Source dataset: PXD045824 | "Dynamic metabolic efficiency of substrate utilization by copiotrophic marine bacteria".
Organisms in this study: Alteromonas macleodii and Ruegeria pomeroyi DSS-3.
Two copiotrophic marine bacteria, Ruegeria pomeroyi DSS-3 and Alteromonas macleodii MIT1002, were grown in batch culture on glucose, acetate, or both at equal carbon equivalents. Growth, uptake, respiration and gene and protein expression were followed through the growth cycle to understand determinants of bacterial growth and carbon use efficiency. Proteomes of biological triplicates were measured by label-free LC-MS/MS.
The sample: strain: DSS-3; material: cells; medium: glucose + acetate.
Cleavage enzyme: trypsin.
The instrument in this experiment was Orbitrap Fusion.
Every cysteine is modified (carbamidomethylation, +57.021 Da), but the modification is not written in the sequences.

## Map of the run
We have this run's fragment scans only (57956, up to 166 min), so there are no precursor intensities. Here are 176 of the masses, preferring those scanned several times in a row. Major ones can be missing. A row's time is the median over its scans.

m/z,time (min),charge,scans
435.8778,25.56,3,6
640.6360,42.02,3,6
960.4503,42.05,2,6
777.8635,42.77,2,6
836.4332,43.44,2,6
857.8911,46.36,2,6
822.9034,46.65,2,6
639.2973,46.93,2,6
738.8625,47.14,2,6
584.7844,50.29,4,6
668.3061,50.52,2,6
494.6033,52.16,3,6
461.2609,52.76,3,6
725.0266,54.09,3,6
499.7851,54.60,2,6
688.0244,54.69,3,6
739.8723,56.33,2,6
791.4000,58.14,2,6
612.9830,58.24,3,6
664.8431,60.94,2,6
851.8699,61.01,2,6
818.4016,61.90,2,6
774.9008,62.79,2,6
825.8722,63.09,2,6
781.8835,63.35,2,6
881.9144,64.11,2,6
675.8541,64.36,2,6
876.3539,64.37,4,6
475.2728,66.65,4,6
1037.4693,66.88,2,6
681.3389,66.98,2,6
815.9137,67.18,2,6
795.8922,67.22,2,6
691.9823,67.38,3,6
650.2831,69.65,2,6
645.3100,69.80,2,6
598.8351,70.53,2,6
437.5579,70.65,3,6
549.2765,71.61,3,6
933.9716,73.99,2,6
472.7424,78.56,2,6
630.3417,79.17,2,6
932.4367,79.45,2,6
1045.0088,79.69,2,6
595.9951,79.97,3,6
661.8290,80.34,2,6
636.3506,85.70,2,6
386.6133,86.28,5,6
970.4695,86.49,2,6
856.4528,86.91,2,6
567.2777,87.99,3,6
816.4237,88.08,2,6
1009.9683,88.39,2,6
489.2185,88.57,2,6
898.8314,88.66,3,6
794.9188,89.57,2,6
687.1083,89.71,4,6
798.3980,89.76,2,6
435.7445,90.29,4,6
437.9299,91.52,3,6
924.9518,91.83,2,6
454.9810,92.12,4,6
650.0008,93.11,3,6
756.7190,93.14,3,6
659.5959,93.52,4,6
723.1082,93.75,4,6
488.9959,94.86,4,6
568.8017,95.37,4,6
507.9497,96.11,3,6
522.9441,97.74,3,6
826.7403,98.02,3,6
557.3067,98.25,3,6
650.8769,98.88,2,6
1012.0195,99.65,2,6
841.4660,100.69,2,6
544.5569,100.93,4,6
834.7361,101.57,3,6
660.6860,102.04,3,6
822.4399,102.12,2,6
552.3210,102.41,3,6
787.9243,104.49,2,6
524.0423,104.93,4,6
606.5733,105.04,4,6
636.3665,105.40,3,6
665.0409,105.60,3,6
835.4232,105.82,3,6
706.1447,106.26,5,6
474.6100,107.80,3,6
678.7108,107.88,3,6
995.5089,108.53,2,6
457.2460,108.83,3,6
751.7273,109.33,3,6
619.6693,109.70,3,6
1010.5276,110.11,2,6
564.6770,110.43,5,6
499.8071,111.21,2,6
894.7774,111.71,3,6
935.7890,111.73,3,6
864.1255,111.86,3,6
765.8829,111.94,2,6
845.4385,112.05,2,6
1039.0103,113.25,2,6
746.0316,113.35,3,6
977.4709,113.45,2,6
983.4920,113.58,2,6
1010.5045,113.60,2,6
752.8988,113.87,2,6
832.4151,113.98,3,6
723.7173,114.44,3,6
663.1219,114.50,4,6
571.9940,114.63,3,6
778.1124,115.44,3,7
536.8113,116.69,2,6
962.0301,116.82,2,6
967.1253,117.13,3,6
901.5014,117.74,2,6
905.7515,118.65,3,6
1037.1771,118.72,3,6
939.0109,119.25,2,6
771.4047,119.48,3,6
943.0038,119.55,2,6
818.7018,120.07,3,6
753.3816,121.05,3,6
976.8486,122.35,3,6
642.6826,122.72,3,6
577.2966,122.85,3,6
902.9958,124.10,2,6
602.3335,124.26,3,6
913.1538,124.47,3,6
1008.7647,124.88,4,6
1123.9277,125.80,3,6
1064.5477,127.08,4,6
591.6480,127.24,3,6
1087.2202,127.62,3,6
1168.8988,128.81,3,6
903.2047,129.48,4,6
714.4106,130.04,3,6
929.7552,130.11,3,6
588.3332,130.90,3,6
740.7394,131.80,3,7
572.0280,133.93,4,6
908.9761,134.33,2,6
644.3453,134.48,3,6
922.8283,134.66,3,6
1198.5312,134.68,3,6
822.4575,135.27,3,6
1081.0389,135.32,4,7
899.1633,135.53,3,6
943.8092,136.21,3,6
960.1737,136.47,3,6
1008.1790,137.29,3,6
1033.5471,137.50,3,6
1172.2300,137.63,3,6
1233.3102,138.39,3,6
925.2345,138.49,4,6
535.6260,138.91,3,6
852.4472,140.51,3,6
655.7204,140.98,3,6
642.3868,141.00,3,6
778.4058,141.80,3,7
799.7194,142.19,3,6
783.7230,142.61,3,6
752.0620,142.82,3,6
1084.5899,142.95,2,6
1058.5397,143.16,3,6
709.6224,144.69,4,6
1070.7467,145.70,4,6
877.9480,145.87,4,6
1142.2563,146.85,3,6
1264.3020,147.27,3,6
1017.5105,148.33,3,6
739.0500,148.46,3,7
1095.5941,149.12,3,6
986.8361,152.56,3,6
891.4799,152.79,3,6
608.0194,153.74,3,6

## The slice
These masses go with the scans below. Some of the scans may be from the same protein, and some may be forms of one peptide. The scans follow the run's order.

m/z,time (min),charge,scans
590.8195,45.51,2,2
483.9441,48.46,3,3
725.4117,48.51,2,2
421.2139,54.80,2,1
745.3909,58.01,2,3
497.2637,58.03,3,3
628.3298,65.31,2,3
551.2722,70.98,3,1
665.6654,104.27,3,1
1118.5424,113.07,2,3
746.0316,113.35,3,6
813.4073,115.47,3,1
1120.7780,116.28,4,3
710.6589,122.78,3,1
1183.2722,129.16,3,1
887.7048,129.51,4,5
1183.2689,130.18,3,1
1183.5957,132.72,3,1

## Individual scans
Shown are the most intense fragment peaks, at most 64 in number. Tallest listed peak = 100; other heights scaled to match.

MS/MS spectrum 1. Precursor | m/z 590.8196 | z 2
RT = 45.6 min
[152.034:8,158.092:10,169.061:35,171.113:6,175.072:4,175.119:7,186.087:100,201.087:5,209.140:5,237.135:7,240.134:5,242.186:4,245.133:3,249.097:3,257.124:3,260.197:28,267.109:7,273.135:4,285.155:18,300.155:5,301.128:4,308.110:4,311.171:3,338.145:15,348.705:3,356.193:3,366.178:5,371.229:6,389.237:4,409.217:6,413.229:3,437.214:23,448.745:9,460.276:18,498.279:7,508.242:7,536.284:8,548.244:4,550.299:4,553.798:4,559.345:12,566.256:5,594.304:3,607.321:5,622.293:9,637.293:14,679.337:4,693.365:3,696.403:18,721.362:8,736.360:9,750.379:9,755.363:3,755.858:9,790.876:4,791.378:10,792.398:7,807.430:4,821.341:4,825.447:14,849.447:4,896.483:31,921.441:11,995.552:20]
Possible peptides:
  GQVAEHVAELK 99%
Source protein: Bifunctional protein FolD 1/3 (folD1, Q5LNV2)
Labelled peaks: y(2) at 260.197 | y(3) at 389.237 | y(4) at 460.276 | y(5) at 559.345 | y(6) at 696.403 | y(6)^2+ at 348.705 | y(7) at 825.447 | y(7)^2+ at 413.229 | y(8) at 896.483 | y(8)^2+ at 448.745 | y(9) at 995.552 | y(9)^2+ at 498.279 | b(2) at 186.087 | b(3) at 285.155 | b(4) at 356.193 | b(6) at 622.293 | b(7) at 721.362 | b(8) at 792.398 | b(9) at 921.441 | y(2)-H2O at 242.186 | y(3)-H2O at 371.229 | y(7)-H2O at 807.430 | y(10)-NH3^2+ at 553.798 | b(2)-NH3 at 169.061 | a(2) at 158.092 | a(7) at 693.365 | internal-VA at 171.113 | internal-AE at 201.087 | internal-HV-CO at 209.140 | internal-HV at 237.135 | internal-EH-H2O at 249.097 | internal-EH at 267.109 | internal-VAE at 300.155 | internal-AEH at 338.145 | internal-EHV at 366.178 | internal-VAEH at 437.214

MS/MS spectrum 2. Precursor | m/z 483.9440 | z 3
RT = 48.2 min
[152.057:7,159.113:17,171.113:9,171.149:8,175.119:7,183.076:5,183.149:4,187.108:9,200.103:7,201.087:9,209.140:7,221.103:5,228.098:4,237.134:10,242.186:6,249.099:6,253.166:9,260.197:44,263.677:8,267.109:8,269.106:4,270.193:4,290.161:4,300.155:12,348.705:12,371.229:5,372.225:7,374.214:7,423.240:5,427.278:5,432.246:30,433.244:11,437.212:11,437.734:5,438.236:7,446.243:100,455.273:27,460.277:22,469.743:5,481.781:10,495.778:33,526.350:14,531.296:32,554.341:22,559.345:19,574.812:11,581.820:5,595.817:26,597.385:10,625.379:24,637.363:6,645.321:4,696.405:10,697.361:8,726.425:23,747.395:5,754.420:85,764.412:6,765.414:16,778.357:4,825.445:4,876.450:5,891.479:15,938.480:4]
Compared with scan 1, this peptide measures about 269.19 Da heavier. The peaks in common include that scan's y(2), y(4), y(5), y(6), y(6)^2+ and y(7). Moved by the same mass: that scan's b(2) to 455.273 (b(4) here), b(3) to 554.341 (b(5) here), b(4) to 625.379 (b(6) here), b(6) to 891.479 (b(8) here).
Possible peptides:
  IRGQVAEHVAELK 99%
Source protein: Bifunctional protein FolD 1/3 (folD1, Q5LNV2)
Labelled peaks: y(2) at 260.197 | y(4) at 460.277 | y(5) at 559.345 | y(6) at 696.405 | y(6)^2+ at 348.705 | y(7) at 825.445 | b(2) at 270.193 | b(4) at 455.273 | b(5) at 554.341 | b(6) at 625.379 | b(7) at 754.420 | b(8) at 891.479 | b(8)^2+ at 446.243 | b(9)^2+ at 495.778 | b(10)^2+ at 531.296 | b(11)^2+ at 595.817 | y(2)-H2O at 242.186 | y(3)-H2O at 371.229 | y(11)-H2O^2+ at 581.820 | b(2)-NH3 at 253.166 | b(8)-NH3^2+ at 437.734 | a(4) at 427.278 | a(5) at 526.350 | a(6) at 597.385 | a(7) at 726.425 | internal-VA at 171.113 | internal-AE-H2O at 183.076 | internal-AE at 201.087 | internal-HV-CO at 209.140 | internal-HV at 237.134 | internal-EH-H2O at 249.099 | internal-EH at 267.109 | internal-VAE at 300.155 | internal-VAEH at 437.212

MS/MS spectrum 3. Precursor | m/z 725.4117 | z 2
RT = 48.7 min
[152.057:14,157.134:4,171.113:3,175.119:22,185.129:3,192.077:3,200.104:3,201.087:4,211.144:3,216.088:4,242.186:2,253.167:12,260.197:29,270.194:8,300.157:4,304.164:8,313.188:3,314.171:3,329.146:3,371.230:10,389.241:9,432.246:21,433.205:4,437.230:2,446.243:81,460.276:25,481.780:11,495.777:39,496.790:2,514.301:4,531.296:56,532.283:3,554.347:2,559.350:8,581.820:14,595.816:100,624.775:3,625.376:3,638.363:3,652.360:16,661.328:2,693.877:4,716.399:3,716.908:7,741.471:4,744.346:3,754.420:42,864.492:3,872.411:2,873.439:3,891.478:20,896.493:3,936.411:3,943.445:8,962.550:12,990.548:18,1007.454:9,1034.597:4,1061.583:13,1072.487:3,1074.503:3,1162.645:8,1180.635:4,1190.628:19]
The same neutral mass as scan 2, at another charge and at about the same time. Shared peaks include that scan's b(8), b(8)^2+, b(9)^2+, b(10)^2+, b(11)^2+, y(2), y(4) and y(5).
Possible peptides:
  IRGQVAEHVAELK 99%
Source protein: Bifunctional protein FolD 1/3 (folD1, Q5LNV2)
Labelled peaks: y(2) at 260.197 | y(3) at 389.241 | y(4) at 460.276 | y(5) at 559.350 | y(11) at 1180.635 | b(2) at 270.194 | b(5) at 554.347 | b(6) at 625.376 | b(7) at 754.420 | b(8) at 891.478 | b(8)^2+ at 446.243 | b(9) at 990.548 | b(9)^2+ at 495.777 | b(10) at 1061.583 | b(10)^2+ at 531.296 | b(11) at 1190.628 | b(11)^2+ at 595.816 | b(12)^2+ at 652.360 | y(2)-H2O at 242.186 | y(3)-H2O at 371.230 | y(11)-H2O^2+ at 581.820 | b(2)-NH3 at 253.167 | a(9) at 962.550 | internal-VA at 171.113 | internal-AE at 201.087 | internal-VAE at 300.157 | internal-AEL at 314.171

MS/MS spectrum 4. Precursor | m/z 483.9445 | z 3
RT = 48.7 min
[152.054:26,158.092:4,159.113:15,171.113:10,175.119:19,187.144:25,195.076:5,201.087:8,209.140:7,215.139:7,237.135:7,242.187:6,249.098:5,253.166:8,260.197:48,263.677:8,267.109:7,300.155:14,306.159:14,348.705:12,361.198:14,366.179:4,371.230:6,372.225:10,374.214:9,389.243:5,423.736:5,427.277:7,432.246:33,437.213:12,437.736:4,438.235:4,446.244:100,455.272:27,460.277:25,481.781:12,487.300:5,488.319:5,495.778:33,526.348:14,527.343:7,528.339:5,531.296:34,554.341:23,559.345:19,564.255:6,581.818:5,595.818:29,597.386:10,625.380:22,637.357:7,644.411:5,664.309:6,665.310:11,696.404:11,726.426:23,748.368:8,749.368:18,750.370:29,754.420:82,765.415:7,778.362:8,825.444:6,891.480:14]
Same precursor as scan 2. The peaks in common include that scan's b(10)^2+, b(11)^2+, y(2), y(4), y(5), y(6), y(6)^2+ and y(7).
Possible peptides:
  IRGQVAEHVAELK 99%
Source protein: Bifunctional protein FolD 1/3 (folD1, Q5LNV2)
Labelled peaks: y(2) at 260.197 | y(3) at 389.243 | y(4) at 460.277 | y(5) at 559.345 | y(6) at 696.404 | y(6)^2+ at 348.705 | y(7) at 825.444 | b(4) at 455.272 | b(5) at 554.341 | b(6) at 625.380 | b(7) at 754.420 | b(8) at 891.480 | b(8)^2+ at 446.244 | b(9)^2+ at 495.778 | b(10)^2+ at 531.296 | b(11)^2+ at 595.818 | y(2)-H2O at 242.187 | y(3)-H2O at 371.230 | y(11)-H2O^2+ at 581.818 | b(2)-NH3 at 253.166 | a(4) at 427.277 | a(5) at 526.348 | a(6) at 597.386 | a(7) at 726.426 | internal-VA at 171.113 | internal-AE at 201.087 | internal-HV-CO at 209.140 | internal-HV at 237.135 | internal-EH-H2O at 249.098 | internal-EH at 267.109 | internal-VAE at 300.155 | internal-EHV at 366.179 | internal-VAEH at 437.213

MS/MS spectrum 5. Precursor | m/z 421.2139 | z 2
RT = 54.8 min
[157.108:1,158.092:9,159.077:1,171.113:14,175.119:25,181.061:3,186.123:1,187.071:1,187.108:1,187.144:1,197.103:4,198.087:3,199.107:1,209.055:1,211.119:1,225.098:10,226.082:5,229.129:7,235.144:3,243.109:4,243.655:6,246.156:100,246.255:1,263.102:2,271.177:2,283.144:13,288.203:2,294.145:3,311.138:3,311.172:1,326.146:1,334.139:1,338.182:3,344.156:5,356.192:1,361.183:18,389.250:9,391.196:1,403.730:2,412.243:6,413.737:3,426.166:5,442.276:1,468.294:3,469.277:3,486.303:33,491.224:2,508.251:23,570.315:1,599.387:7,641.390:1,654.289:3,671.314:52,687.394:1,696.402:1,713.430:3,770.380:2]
Possible peptides:
  AVYFDAR 99%
Source protein: Xylose ABC transporter, ATP-binding protein (xylG, Q5LV39)
Labelled peaks: y(1) at 175.119 | y(2) at 246.156 | y(3) at 361.183 | y(4) at 508.251 | y(5) at 671.314 | y(6) at 770.380 | b(2) at 171.113 | y(1)-H2O at 157.108 | y(1)-NH3 at 158.092 | y(2)-NH3 at 229.129 | y(3)-NH3 at 344.156 | y(4)-NH3 at 491.224 | y(5)-NH3 at 654.289 | internal-DA-CO at 159.077 | internal-DA at 187.071 | internal-FD at 263.102 | internal-YF-CO at 283.144 | internal-YF at 311.138 | internal-FDA at 334.139 | internal-YFD at 426.166
Probably mixed in: QNLPTLR/2 at m/z 421.25, with b(2) at 243.109 | y(2) at 288.203 | b(3) at 356.192 | y(3) at 389.250 | y(4) at 486.303 | y(5) at 599.387 | y(6) at 713.430

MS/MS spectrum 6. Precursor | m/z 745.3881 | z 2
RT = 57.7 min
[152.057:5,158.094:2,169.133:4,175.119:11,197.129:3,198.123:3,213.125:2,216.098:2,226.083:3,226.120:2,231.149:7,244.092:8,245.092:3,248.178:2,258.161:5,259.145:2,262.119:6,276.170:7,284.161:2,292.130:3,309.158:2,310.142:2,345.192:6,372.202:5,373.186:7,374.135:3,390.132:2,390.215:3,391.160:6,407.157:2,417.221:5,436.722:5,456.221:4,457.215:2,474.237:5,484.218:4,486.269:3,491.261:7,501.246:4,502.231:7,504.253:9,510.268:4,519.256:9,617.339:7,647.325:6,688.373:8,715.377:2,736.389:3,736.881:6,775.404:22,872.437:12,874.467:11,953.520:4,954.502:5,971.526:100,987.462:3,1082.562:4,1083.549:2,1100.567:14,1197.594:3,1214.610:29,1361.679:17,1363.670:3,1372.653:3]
Possible peptides:
  KFNEPVSALSGGQR 99%
Source protein: Xylose ABC transporter, ATP-binding protein (xylG, Q5LV39)
Labelled peaks: y(1) at 175.119 | y(4) at 417.221 | y(5) at 504.253 | y(6) at 617.339 | y(7) at 688.373 | y(8) at 775.404 | y(9) at 874.467 | y(10) at 971.526 | y(10)^2+ at 486.269 | y(11) at 1100.567 | y(12) at 1214.610 | y(13) at 1361.679 | b(2) at 276.170 | b(3) at 390.215 | b(4) at 519.256 | b(6) at 715.377 | y(1)-NH3 at 158.094 | y(10)-H2O at 953.520 | y(10)-NH3 at 954.502 | y(11)-H2O at 1082.562 | y(11)-NH3 at 1083.549 | y(12)-NH3 at 1197.594 | b(2)-H2O at 258.161 | b(2)-NH3 at 259.145 | b(3)-H2O at 372.202 | b(3)-NH3 at 373.186 | b(4)-H2O at 501.246 | b(4)-NH3 at 502.231 | a(2) at 248.178 | a(4) at 491.261 | precursor-H2O^2+ at 736.389 | precursor-NH3^2+ at 736.881 | internal-PV-CO at 169.133 | internal-PV at 197.129 | internal-NE-CO at 216.098 | internal-NE-H2O at 226.083 | internal-NE at 244.092 | internal-FN at 262.119 | internal-PVS at 284.161 | internal-FNE at 391.160

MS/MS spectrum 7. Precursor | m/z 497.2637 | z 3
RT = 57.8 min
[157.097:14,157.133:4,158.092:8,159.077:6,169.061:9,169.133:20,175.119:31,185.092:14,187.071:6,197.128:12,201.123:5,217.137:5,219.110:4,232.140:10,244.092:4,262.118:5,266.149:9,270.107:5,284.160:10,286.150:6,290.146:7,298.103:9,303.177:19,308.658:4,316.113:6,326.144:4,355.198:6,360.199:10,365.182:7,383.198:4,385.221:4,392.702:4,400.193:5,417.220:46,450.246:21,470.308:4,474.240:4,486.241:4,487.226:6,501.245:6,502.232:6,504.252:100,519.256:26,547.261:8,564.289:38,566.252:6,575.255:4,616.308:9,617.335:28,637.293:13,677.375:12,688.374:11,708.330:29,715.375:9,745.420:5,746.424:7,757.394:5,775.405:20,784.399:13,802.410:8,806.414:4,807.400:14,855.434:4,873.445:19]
Same neutral mass as scan 6, in a different charge state and at about the same time. Shared peaks include scan 6's b(4), b(6), y(1), y(4), y(5), y(6), y(7) and y(8).
Possible peptides:
  KFNEPVSALSGGQR 99%
Source protein: Xylose ABC transporter, ATP-binding protein (xylG, Q5LV39)
Labelled peaks: y(1) at 175.119 | y(2) at 303.177 | y(3) at 360.199 | y(4) at 417.220 | y(5) at 504.252 | y(6) at 617.335 | y(7) at 688.374 | y(8) at 775.405 | b(4) at 519.256 | b(5) at 616.308 | b(5)^2+ at 308.658 | b(6) at 715.375 | b(7) at 802.410 | b(8) at 873.445 | y(1)-NH3 at 158.092 | y(2)-NH3 at 286.150 | y(4)-NH3 at 400.193 | y(5)-H2O at 486.241 | y(5)-NH3 at 487.226 | y(8)-H2O at 757.394 | b(4)-H2O at 501.245 | b(4)-NH3 at 502.232 | b(7)-H2O at 784.399 | b(7)-H2O^2+ at 392.702 | b(8)-H2O at 855.434 | internal-SA at 159.077 | internal-PV-CO at 169.133 | internal-PV at 197.128 | internal-LS at 201.123 | internal-NE at 244.092 | internal-FN at 262.118 | internal-PVS-H2O at 266.149 | internal-PVS at 284.160 | internal-PVSA at 355.198
Probably mixed in: EGEINFAGR/2 at m/z 496.74, with b(2) at 187.071 | y(2) at 232.140 | b(3) at 316.113 | y(4) at 450.246 | y(5) at 564.289 | y(6) at 677.375 | y(7) at 806.414

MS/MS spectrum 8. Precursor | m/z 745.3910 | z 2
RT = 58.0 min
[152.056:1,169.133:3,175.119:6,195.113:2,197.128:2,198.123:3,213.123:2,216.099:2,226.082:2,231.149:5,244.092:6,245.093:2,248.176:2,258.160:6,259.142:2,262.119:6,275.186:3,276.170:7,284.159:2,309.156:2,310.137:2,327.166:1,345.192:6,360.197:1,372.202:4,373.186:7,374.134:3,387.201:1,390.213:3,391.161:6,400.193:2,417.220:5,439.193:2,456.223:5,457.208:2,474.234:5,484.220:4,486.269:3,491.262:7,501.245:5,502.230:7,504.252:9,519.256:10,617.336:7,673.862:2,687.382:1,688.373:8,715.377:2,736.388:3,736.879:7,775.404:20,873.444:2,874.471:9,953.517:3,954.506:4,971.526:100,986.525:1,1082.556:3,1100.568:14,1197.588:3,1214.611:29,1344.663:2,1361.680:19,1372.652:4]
The same neutral mass as scan 7, in a different charge state and at about the same time. The peaks in common include scan 7's b(8), y(1), y(3), y(4), y(5), y(6), y(7) and y(8).
Possible peptides:
  KFNEPVSALSGGQR 99%
Source protein: Xylose ABC transporter, ATP-binding protein (xylG, Q5LV39)
Labelled peaks: y(1) at 175.119 | y(3) at 360.197 | y(4) at 417.220 | y(5) at 504.252 | y(6) at 617.336 | y(7) at 688.373 | y(8) at 775.404 | y(9) at 874.471 | y(10) at 971.526 | y(10)^2+ at 486.269 | y(11) at 1100.568 | y(12) at 1214.611 | y(13) at 1361.680 | b(2) at 276.170 | b(3) at 390.213 | b(4) at 519.256 | b(6) at 715.377 | b(8) at 873.444 | b(9) at 986.525 | y(4)-NH3 at 400.193 | y(10)-H2O at 953.517 | y(10)-NH3 at 954.506 | y(11)-H2O at 1082.556 | y(12)-NH3 at 1197.588 | y(13)-NH3 at 1344.663 | b(2)-H2O at 258.160 | b(2)-NH3 at 259.142 | b(3)-H2O at 372.202 | b(3)-NH3 at 373.186 | b(4)-H2O at 501.245 | b(4)-NH3 at 502.230 | a(2) at 248.176 | a(4) at 491.262 | a(6) at 687.382 | precursor-H2O^2+ at 736.388 | precursor-NH3^2+ at 736.879 | internal-PV-CO at 169.133 | internal-PV at 197.128 | internal-NE-CO at 216.099 | internal-NE-H2O at 226.082 | internal-NE at 244.092 | internal-FN at 262.119 | internal-PVS at 284.159 | internal-FNE at 391.161

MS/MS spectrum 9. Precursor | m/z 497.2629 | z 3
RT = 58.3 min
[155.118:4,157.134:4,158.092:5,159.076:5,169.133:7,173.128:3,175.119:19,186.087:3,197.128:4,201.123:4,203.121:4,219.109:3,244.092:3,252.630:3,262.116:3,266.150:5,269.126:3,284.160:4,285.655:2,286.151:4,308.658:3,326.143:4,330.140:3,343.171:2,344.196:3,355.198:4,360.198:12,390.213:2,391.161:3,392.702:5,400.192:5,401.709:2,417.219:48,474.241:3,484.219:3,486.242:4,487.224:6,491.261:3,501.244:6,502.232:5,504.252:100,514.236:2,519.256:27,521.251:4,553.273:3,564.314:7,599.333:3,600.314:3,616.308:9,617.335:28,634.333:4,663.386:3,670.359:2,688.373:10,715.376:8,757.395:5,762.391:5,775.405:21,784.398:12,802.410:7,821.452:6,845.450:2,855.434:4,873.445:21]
Same neutral mass as scan 8, in a different charge state and at about the same time. Recurring here: that scan's b(8), y(1), y(3), y(4), y(5), y(6), y(7) and y(8).
Possible peptides:
  KFNEPVSALSGGQR 99%
Source protein: Xylose ABC transporter, ATP-binding protein (xylG, Q5LV39)
Labelled peaks: y(1) at 175.119 | y(3) at 360.198 | y(4) at 417.219 | y(5) at 504.252 | y(5)^2+ at 252.630 | y(6) at 617.335 | y(7) at 688.373 | y(8) at 775.405 | b(3) at 390.213 | b(4) at 519.256 | b(5) at 616.308 | b(5)^2+ at 308.658 | b(6) at 715.376 | b(7) at 802.410 | b(7)^2+ at 401.709 | b(8) at 873.445 | y(1)-NH3 at 158.092 | y(2)-NH3 at 286.151 | y(3)-NH3 at 343.171 | y(4)-NH3 at 400.192 | y(5)-H2O at 486.242 | y(5)-NH3 at 487.224 | y(6)-NH3 at 600.314 | y(7)-H2O at 670.359 | y(8)-H2O at 757.395 | b(4)-H2O at 501.244 | b(4)-NH3 at 502.232 | b(7)-H2O at 784.398 | b(7)-H2O^2+ at 392.702 | b(8)-H2O at 855.434 | a(8) at 845.450 | precursor-H2O^3+ at 491.261 | internal-SA at 159.076 | internal-PV-CO at 169.133 | internal-LS-CO at 173.128 | internal-GQ at 186.087 | internal-PV at 197.128 | internal-LS at 201.123 | internal-NE at 244.092 | internal-FN at 262.116 | internal-PVS-H2O at 266.150 | internal-PVS at 284.160 | internal-SGGQ at 330.140 | internal-PVSA at 355.198 | internal-FNE at 391.161

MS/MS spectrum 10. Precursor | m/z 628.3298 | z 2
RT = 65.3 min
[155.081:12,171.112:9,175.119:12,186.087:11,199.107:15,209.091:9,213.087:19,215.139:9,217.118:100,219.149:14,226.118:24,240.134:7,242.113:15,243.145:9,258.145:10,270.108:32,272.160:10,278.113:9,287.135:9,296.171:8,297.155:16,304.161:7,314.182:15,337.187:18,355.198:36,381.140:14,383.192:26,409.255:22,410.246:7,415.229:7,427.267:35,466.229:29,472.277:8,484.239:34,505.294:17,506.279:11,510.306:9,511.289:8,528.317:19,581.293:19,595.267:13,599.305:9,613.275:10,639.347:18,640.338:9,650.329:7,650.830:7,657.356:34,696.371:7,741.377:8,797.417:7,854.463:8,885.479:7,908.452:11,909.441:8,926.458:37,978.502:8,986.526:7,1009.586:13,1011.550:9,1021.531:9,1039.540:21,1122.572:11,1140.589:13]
Possible peptides:
  ANKLTEPDGLTP 99%
Source protein: Bifunctional protein FolD 1/3 (folD1, Q5LNV2)
Labelled peaks: y(2) at 217.118 | y(6) at 599.305 | b(2) at 186.087 | b(3) at 314.182 | b(4) at 427.267 | b(5) at 528.317 | b(6) at 657.356 | b(9) at 926.458 | b(10) at 1039.540 | b(11) at 1140.589 | y(2)-H2O at 199.107 | y(5)-H2O at 484.239 | y(6)-H2O at 581.293 | b(3)-H2O at 296.171 | b(3)-NH3 at 297.155 | b(4)-H2O at 409.255 | b(5)-H2O at 510.306 | b(5)-NH3 at 511.289 | b(6)-H2O at 639.347 | b(9)-H2O at 908.452 | b(10)-H2O at 1021.531 | b(11)-H2O at 1122.572 | a(10) at 1011.550 | internal-GL at 171.112 | internal-PD at 213.087 | internal-LT at 215.139 | internal-NK at 243.145 | internal-PDG at 270.108 | internal-GLT at 272.160 | internal-PDGL at 383.192 | internal-KLTE at 472.277

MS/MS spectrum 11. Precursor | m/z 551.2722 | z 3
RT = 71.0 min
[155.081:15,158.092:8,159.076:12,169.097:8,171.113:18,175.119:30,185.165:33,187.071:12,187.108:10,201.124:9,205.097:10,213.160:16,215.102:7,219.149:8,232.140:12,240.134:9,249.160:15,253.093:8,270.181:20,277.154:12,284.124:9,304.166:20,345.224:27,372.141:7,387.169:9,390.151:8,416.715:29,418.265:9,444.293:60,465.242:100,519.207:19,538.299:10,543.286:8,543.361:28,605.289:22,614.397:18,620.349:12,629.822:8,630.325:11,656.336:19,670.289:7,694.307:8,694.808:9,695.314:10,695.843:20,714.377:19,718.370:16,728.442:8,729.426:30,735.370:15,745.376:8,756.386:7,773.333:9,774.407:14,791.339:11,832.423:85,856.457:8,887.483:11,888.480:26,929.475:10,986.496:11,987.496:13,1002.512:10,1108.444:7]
Possible peptides:
  DHHGSLSGMDAVVIGR at M+1 99%
Source protein: Bifunctional protein FolD 1/3 (folD1, Q5LNV2)
Labelled peaks: y(1) at 175.119 | y(2) at 232.140 | y(3) at 345.224 | y(4) at 444.293 | y(5) at 543.361 | y(6) at 614.397 | y(7) at 729.426 | b(2) at 253.093 | b(3) at 390.151 | b(8) at 791.339 | b(10)^2+ at 519.207 | b(11) at 1108.444 | y(1)-NH3 at 158.092 | y(10)-NH3 at 987.496 | b(3)-H2O at 372.141 | b(8)-H2O at 773.333 | b(8)-H2O^2+ at 387.169 | internal-AVV at 270.181

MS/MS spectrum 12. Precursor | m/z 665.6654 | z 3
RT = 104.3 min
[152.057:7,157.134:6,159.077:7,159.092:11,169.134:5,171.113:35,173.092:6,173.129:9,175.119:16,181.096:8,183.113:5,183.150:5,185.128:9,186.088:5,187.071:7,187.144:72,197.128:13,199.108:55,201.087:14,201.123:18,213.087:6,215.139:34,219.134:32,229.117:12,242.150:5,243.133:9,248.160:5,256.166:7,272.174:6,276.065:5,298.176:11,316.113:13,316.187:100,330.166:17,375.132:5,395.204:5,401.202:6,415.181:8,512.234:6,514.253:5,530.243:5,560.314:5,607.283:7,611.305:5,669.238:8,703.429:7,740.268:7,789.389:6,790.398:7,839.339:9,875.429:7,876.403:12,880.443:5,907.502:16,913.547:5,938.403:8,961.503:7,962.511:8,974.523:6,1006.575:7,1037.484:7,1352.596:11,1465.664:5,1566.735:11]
Possible peptides:
  TIDAEVVVAHCAENGIPTV 90%
Source protein: Lipoprotein, putative (SPO2773, Q5LPS6)
Labelled peaks: y(2) at 219.134 | y(3) at 316.187 | b(2) at 215.139 | b(3) at 330.166 | b(4) at 401.202 | b(5) at 530.243 | y(2)-H2O at 201.123 | y(3)-H2O at 298.176 | y(15)-NH3^2+ at 789.389 | b(2)-H2O at 197.128 | b(5)-H2O at 512.234 | b(6)-H2O at 611.305 | a(2) at 187.144 | internal-DA-CO at 159.077 | internal-VA at 171.113 | internal-AE-CO at 173.092 | internal-PT-H2O at 181.096 | internal-DA at 187.071 | internal-PT at 199.108 | internal-AE at 201.087 | internal-ID at 229.117 | internal-DAE at 316.113 | internal-DAEV at 415.181

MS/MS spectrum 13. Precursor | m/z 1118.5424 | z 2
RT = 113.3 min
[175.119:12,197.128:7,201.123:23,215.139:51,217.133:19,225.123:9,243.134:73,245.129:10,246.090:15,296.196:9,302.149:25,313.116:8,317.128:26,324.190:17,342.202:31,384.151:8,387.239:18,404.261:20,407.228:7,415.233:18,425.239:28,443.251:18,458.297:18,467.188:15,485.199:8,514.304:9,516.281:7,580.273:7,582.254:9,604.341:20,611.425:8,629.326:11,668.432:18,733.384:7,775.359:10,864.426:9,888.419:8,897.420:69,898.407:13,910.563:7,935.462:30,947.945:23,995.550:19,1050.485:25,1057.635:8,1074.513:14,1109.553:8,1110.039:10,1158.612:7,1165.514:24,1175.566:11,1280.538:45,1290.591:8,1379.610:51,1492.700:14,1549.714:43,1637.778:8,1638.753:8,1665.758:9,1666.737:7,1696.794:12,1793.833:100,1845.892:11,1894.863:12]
Possible peptides:
  ELVTPFGLVDDDAMEAETRK 99%
Source protein: Xylose ABC transporter, ATP-binding protein (xylG, Q5LV39)
Labelled peaks: y(3) at 404.261 | y(5) at 604.341 | y(6) at 733.384 | y(7) at 864.426 | y(8) at 935.462 | y(9) at 1050.485 | y(10) at 1165.514 | y(11) at 1280.538 | y(12) at 1379.610 | y(13) at 1492.700 | y(14) at 1549.714 | y(14)^2+ at 775.359 | y(15) at 1696.794 | y(16) at 1793.833 | y(16)^2+ at 897.420 | y(17)^2+ at 947.945 | b(2) at 243.134 | b(3) at 342.202 | b(4) at 443.251 | y(3)-NH3 at 387.239 | y(4)-NH3 at 516.281 | y(16)-H2O^2+ at 888.419 | b(2)-H2O at 225.123 | b(3)-H2O at 324.190 | b(4)-H2O at 425.239 | a(2) at 215.139 | precursor-NH3^2+ at 1110.039 | internal-VT at 201.123 | internal-PF-CO at 217.133 | internal-PF at 245.129 | internal-PFG at 302.149 | internal-PFGL at 415.233 | internal-PFGLV at 514.304 | internal-PFGLVD at 629.326

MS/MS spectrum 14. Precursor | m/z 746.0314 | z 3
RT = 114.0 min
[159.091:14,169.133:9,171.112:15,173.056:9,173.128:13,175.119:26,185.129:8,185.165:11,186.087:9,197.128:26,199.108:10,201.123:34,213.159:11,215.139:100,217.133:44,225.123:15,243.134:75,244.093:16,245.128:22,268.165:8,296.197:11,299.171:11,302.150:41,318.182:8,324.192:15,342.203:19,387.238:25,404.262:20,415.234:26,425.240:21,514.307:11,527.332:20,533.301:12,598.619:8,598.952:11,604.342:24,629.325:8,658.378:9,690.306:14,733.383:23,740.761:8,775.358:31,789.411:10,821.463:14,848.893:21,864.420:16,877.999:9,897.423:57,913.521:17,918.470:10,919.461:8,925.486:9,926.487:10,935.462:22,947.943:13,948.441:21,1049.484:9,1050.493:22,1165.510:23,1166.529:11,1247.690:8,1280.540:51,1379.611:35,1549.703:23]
Same neutral mass as scan 13, in a different charge state. The peaks in common include scan 13's y(9), y(10), y(11), y(12), y(14), y(14)^2+, y(16)^2+ and y(17)^2+.
Possible peptides:
  ELVTPFGLVDDDAMEAETRK 99%
Source protein: Xylose ABC transporter, ATP-binding protein (xylG, Q5LV39)
Labelled peaks: y(3) at 404.262 | y(4) at 533.301 | y(5) at 604.342 | y(6) at 733.383 | y(7) at 864.420 | y(8) at 935.462 | y(9) at 1050.493 | y(10) at 1165.510 | y(11) at 1280.540 | y(12) at 1379.611 | y(12)^2+ at 690.306 | y(14) at 1549.703 | y(14)^2+ at 775.358 | y(15)^2+ at 848.893 | y(16)^2+ at 897.423 | y(17)^2+ at 947.943 | b(2) at 243.134 | b(3) at 342.203 | y(3)-NH3 at 387.238 | b(2)-H2O at 225.123 | b(3)-H2O at 324.192 | b(4)-H2O at 425.240 | a(2) at 215.139 | internal-GL at 171.112 | internal-VT-CO at 173.128 | internal-LV-CO at 185.165 | internal-TP at 199.108 | internal-VT at 201.123 | internal-LV at 213.159 | internal-PF-CO at 217.133 | internal-PF at 245.128 | internal-PFG at 302.150 | internal-FGL at 318.182 | internal-PFGL at 415.234 | internal-PFGLVD at 629.325 | y(17)^2+ 13C at 948.441

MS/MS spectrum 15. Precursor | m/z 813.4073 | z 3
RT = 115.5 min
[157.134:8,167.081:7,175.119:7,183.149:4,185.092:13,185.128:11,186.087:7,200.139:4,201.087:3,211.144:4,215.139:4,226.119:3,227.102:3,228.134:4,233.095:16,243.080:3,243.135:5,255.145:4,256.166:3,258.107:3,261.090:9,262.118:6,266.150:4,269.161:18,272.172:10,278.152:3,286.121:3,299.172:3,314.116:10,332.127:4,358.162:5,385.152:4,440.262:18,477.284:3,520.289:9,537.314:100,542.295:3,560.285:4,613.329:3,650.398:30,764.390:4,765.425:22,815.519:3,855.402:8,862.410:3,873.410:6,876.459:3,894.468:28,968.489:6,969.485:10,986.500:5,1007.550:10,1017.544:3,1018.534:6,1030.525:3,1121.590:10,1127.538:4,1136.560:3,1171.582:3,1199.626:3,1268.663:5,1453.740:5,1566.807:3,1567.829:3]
Possible peptides: no reliable match
Several fragments fit a peptide of similar m/z: EMAADNKILGQFNLEDIPPAPR/3 at m/z 813.75, with y(1) at 175.119 | b(2) at 261.090 | y(2) at 272.172 | b(3) at 332.127 | y(4) at 440.262 | y(5) at 537.314 | y(6) at 650.398 | y(7) at 765.425 | b(8) at 873.410 | y(8) at 894.468 | b(9) at 986.500 | y(9) at 1007.550 | y(10) at 1121.590 | b(11) at 1171.582 | y(11) at 1268.663 | y(13) at 1453.740

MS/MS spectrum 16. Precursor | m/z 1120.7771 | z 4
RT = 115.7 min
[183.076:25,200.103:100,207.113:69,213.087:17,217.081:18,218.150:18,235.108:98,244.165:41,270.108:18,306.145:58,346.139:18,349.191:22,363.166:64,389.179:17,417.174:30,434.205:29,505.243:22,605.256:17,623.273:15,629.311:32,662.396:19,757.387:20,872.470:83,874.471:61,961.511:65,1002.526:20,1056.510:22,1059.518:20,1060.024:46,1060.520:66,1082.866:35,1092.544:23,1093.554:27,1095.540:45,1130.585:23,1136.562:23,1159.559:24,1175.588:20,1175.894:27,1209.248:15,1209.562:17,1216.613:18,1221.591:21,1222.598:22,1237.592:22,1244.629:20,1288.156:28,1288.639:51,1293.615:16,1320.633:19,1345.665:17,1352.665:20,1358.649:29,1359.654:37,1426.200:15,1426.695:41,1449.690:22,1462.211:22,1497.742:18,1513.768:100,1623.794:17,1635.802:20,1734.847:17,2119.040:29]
Possible peptides: unassigned

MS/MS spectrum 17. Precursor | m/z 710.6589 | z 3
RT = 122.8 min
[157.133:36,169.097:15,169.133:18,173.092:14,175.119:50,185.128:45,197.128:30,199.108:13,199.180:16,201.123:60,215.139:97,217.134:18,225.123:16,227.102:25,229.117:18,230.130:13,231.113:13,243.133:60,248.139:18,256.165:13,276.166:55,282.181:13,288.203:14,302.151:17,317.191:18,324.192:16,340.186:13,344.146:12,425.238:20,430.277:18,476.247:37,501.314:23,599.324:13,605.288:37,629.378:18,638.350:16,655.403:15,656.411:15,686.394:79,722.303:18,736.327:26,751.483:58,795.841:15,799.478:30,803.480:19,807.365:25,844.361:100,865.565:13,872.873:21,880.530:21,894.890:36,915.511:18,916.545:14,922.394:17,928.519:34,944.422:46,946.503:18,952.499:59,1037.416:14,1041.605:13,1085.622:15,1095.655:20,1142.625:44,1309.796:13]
Compared with scan 13, the neutral mass is about 106.12 Da lighter. Shared peaks include scan 13's b(2). Shifted by that mass, divided by the ion's charge: that scan's y(14)^2+ to 722.303 (y(13)^2+ here), y(16)^2+ to 844.361 (y(15)^2+ here), y(17)^2+ to 894.890 (y(16)^2+ here).
Possible peptides:
  ELVTPFGLVDDDAMEAETR, carrying a sodium ion in place of a proton (+21.982 Da) at an undetermined site 90%
Source protein: Xylose ABC transporter, ATP-binding protein (xylG, Q5LV39)
Labelled peaks: y(1) at 175.119 | y(2) at 276.166 | y(4) at 476.247 | y(5) at 605.288 | y(6) at 736.327 | y(7) at 807.365 | y(8) at 922.394 | y(9) at 1037.416 | y(13)^2+ at 722.303 | y(14)^2+ at 795.841 | y(15)^2+ at 844.361 | y(16)^2+ at 894.890 | y(17)^2+ at 944.422 | b(2) at 243.133 | b(2)-H2O at 225.123 | b(3)-H2O at 324.192 | b(4)-H2O at 425.238 | a(2) at 215.139 | internal-PFG at 302.151

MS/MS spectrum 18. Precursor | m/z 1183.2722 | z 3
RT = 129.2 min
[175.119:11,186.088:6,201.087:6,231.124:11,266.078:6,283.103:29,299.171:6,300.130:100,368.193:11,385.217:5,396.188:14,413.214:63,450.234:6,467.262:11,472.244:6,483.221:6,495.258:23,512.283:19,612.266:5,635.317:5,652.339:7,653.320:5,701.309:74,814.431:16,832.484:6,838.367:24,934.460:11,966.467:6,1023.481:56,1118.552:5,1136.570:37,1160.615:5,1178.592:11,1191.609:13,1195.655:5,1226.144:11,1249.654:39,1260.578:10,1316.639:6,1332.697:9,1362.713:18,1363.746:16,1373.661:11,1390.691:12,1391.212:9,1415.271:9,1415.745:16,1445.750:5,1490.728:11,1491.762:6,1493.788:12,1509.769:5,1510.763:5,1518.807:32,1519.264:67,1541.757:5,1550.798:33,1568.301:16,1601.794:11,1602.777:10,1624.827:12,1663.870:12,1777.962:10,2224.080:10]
Possible peptides:
  NGQLVGTVDVDKVTDDDLLGMIILGKHPGEQAEA 90%
Source protein: Xylose ABC transporter, ATP-binding protein (xylG, Q5LV39)
Labelled peaks: y(7) at 701.309 | y(8) at 838.367 | y(9) at 966.467 | y(10) at 1023.481 | y(11) at 1136.570 | y(12) at 1249.654 | y(14) at 1493.788 | y(15) at 1550.798 | y(16) at 1663.870 | y(25)^2+ at 1332.697 | y(30)^2+ at 1568.301 | y(31)^2+ at 1624.827 | b(3) at 300.130 | b(4) at 413.214 | b(5) at 512.283 | b(15) at 1541.757 | y(2)-H2O at 201.087 | y(11)-H2O at 1118.552 | y(29)-H2O^2+ at 1509.769 | b(3)-NH3 at 283.103 | b(4)-NH3 at 396.188 | b(5)-NH3 at 495.258 | b(7)-H2O at 652.339 | b(7)-NH3 at 653.320 | b(18)-NH3^2+ at 934.460 | b(27)-NH3^2+ at 1415.745 | a(4) at 385.217 | internal-GQ at 186.088 | internal-GQL at 299.171 | internal-PGEQA at 483.221 | internal-PGEQAE at 612.266

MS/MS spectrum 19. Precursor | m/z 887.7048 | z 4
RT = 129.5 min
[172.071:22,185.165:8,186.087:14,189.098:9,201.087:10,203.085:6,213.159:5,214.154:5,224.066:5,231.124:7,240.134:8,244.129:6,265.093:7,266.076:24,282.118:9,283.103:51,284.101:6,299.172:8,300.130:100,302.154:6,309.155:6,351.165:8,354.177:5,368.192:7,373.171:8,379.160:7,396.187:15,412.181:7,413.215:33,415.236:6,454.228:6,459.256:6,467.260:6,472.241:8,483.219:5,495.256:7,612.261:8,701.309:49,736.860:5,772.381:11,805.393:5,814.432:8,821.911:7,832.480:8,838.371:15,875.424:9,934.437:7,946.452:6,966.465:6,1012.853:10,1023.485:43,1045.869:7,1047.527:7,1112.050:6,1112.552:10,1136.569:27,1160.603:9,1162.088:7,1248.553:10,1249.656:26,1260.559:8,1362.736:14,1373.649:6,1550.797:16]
The same neutral mass as scan 18, in a different charge state and at about the same time. The peaks in common include scan 18's b(4), y(7), y(8), y(9), y(10), y(11), y(12) and y(15).
Possible peptides:
  NGQLVGTVDVDKVTDDDLLGMIILGKHPGEQAEA 90%
Source protein: Xylose ABC transporter, ATP-binding protein (xylG, Q5LV39)
Labelled peaks: y(7) at 701.309 | y(8) at 838.371 | y(9) at 966.465 | y(10) at 1023.485 | y(11) at 1136.569 | y(12) at 1249.656 | y(13) at 1362.736 | y(15) at 1550.797 | y(21)^2+ at 1112.050 | y(29)^3+ at 1012.853 | y(30)^3+ at 1045.869 | b(2) at 172.071 | b(3) at 300.130 | b(4) at 413.215 | y(2)-H2O at 201.087 | b(3)-H2O at 282.118 | b(3)-NH3 at 283.103 | b(4)-NH3 at 396.187 | b(5)-NH3 at 495.256 | internal-LV-CO at 185.165 | internal-GQ at 186.087 | internal-LV at 213.159 | internal-DK at 244.129 | internal-GQL at 299.172 | internal-LGM at 302.154 | internal-GTVD at 373.171 | internal-PGEQ at 412.181 | internal-LLGM at 415.236 | internal-PGEQA at 483.219 | internal-PGEQAE at 612.261 | y(21)^2+ 13C at 1112.552

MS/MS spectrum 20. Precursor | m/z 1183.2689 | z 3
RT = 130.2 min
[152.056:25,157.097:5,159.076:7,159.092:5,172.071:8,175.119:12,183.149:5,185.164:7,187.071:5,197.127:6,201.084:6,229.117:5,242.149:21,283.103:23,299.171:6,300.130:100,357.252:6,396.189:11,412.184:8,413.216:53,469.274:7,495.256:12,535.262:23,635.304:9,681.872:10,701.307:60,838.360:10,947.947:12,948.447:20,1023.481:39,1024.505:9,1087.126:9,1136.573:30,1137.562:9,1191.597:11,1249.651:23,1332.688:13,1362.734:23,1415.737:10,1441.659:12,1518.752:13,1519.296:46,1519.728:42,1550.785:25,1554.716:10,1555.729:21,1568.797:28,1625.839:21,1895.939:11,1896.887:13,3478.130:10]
Same neutral mass as scan 19, in a different charge state. The peaks in common include scan 19's b(4), y(7), y(8), y(10), y(11), y(12), y(13) and y(15).
Possible peptides:
  NGQLVGTVDVDKVTDDDLLGMIILGKHPGEQAEA 90%
Source protein: Xylose ABC transporter, ATP-binding protein (xylG, Q5LV39)
Labelled peaks: y(7) at 701.307 | y(8) at 838.360 | y(10) at 1023.481 | y(11) at 1136.573 | y(12) at 1249.651 | y(13) at 1362.734 | y(13)^2+ at 681.872 | y(15) at 1550.785 | y(25)^2+ at 1332.688 | y(29)^2+ at 1518.752 | b(2) at 172.071 | b(3) at 300.130 | b(4) at 413.216 | y(2)-H2O at 201.084 | y(9)-H2O at 948.447 | b(3)-NH3 at 283.103 | b(4)-NH3 at 396.189 | b(5)-NH3 at 495.256 | b(27)-NH3^2+ at 1415.737 | internal-VG at 157.097 | internal-GT at 159.076 | internal-GE at 187.071 | internal-DL at 229.117 | internal-QL at 242.149 | internal-GQL at 299.171 | internal-PGEQ at 412.184

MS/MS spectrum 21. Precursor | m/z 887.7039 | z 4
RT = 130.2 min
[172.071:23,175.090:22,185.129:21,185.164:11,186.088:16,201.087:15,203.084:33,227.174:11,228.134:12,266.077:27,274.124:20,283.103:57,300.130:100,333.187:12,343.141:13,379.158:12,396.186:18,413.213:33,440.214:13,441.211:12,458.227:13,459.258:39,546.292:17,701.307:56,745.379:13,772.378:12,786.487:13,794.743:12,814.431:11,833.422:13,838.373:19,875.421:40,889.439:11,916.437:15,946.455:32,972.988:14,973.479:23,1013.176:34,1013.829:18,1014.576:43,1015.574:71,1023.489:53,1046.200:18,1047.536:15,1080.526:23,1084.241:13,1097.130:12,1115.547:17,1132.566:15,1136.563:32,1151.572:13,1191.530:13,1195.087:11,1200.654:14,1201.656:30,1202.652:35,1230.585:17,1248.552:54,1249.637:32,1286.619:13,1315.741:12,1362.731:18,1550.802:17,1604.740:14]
The same neutral mass as scan 20, in a different charge state and at about the same time. Shared peaks include that scan's b(4), y(7), y(8), y(10), y(11), y(12), y(13) and y(15).
Possible peptides:
  NGQLVGTVDVDKVTDDDLLGMIILGKHPGEQAEA 90%
Source protein: Xylose ABC transporter, ATP-binding protein (xylG, Q5LV39)
Labelled peaks: y(7) at 701.307 | y(8) at 838.373 | y(10) at 1023.489 | y(11) at 1136.563 | y(12) at 1249.637 | y(13) at 1362.731 | y(15) at 1550.802 | b(2) at 172.071 | b(3) at 300.130 | b(4) at 413.213 | y(2)-H2O at 201.087 | b(3)-NH3 at 283.103 | b(4)-NH3 at 396.186 | b(11)-H2O at 1080.526 | internal-DVDK at 458.227
Probably mixed in: MAASAADVINLDLEDSVAPSDKDSAR/3 at m/z 887.76, with b(2) at 203.084 | b(3) at 274.124 | y(3) at 333.187 | y(8) at 875.421 | y(9) at 946.455 | y(15) at 1604.740

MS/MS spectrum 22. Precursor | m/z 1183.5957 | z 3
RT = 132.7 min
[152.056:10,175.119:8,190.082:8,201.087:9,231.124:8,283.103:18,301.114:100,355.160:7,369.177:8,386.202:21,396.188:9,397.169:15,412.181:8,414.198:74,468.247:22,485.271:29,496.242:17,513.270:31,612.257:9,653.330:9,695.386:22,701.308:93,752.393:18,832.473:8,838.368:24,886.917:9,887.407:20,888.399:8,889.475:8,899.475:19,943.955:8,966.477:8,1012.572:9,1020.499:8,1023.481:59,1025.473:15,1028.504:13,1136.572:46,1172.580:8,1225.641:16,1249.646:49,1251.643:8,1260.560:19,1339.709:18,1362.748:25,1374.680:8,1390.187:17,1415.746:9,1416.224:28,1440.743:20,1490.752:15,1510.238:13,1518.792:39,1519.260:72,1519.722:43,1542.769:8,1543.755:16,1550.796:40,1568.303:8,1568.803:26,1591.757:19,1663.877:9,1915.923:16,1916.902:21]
Compared with scan 18, the neutral mass is about 0.97 Da heavier. The peaks in common include scan 18's y(8), y(9), y(10), y(11), y(12), y(15), y(16) and y(30)^2+.
Possible peptides:
  N[Deamidated]GQLVGTVDVDKVTDDDLLGMIILGKHPGEQAEA 80%
  NGQ[Deamidated]LVGTVDVDKVTDDDLLGMIILGKHPGEQAEA 10%
Source protein: Xylose ABC transporter, ATP-binding protein (xylG, Q5LV39)
Labelled peaks for the leading candidate: y(7) at 701.308 | y(8) at 838.368 | y(9) at 966.477 | y(10) at 1023.481 | y(11) at 1136.572 | y(12) at 1249.646 | y(13) at 1362.748 | y(15) at 1550.796 | y(16) at 1663.877 | y(23)^2+ at 1225.641 | y(26)^2+ at 1390.187 | y(29)^2+ at 1518.792 | y(30)^2+ at 1568.303 | b(3) at 301.114 | b(4) at 414.198 | b(5) at 513.270 | b(15) at 1542.769 | b(17)^2+ at 886.917 | b(20)^2+ at 1028.504 | y(2)-H2O at 201.087 | y(29)-NH3^2+ at 1510.238 | b(3)-H2O at 283.103 | b(4)-H2O at 396.188 | b(4)-NH3 at 397.169 | b(5)-NH3 at 496.242 | b(7)-H2O at 653.330 | b(8)-H2O at 752.393 | b(27)-H2O^2+ at 1415.746 | b(27)-NH3^2+ at 1416.224 | a(4) at 386.202 | a(5) at 485.271 | internal-PGEQ at 412.181 | y(30)^2+ 13C at 1568.803

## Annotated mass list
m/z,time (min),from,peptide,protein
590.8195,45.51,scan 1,GQVAEHVAELK,folD1
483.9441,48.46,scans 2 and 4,IRGQVAEHVAELK,folD1
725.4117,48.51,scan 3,IRGQVAEHVAELK,folD1
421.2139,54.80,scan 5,AVYFDAR,xylG
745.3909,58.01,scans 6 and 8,KFNEPVSALSGGQR,xylG
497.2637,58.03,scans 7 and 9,KFNEPVSALSGGQR,xylG
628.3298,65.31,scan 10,ANKLTEPDGLTP,folD1
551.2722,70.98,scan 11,DHHGSLSGMDAVVIGR at M+1,folD1
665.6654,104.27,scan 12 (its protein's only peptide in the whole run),TIDAEVVVAHCAENGIPTV,"Lipoprotein, putative (Q5LPS6) (rests on one peptide)"
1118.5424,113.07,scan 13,ELVTPFGLVDDDAMEAETRK,xylG
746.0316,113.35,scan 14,ELVTPFGLVDDDAMEAETRK,xylG
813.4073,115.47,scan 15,no label,-
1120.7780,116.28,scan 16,no label,-
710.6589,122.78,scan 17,ELVTPFGLVDDDAMEAETR with a sodium ion in place of a proton (+21.982 Da) (unlocalised),xylG
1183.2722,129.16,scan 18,NGQLVGTVDVDKVTDDDLLGMIILGKHPGEQAEA,xylG
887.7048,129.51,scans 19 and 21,NGQLVGTVDVDKVTDDDLLGMIILGKHPGEQAEA,xylG
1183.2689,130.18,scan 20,NGQLVGTVDVDKVTDDDLLGMIILGKHPGEQAEA,xylG
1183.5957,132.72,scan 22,N[Deamidated]GQLVGTVDVDKVTDDDLLGMIILGKHPGEQAEA (site uncertain),xylG

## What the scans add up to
- Scans 1, 2, 3, 4, 10 and 11: 4 peptides of Bifunctional protein FolD 1/3 (folD1, Q5LNV2). These scans cover residues 15-27, 152-167 and 285-296 of its 296 residues.
- Scans 5, 6, 7, 8, 9, 13, 14, 17, 18, 19, 20, 21 and 22: 5 peptides of Xylose ABC transporter, ATP-binding protein (xylG, Q5LV39). These scans cover residues 111-130, 141-154, 162-168 and 223-256 of its 256 residues.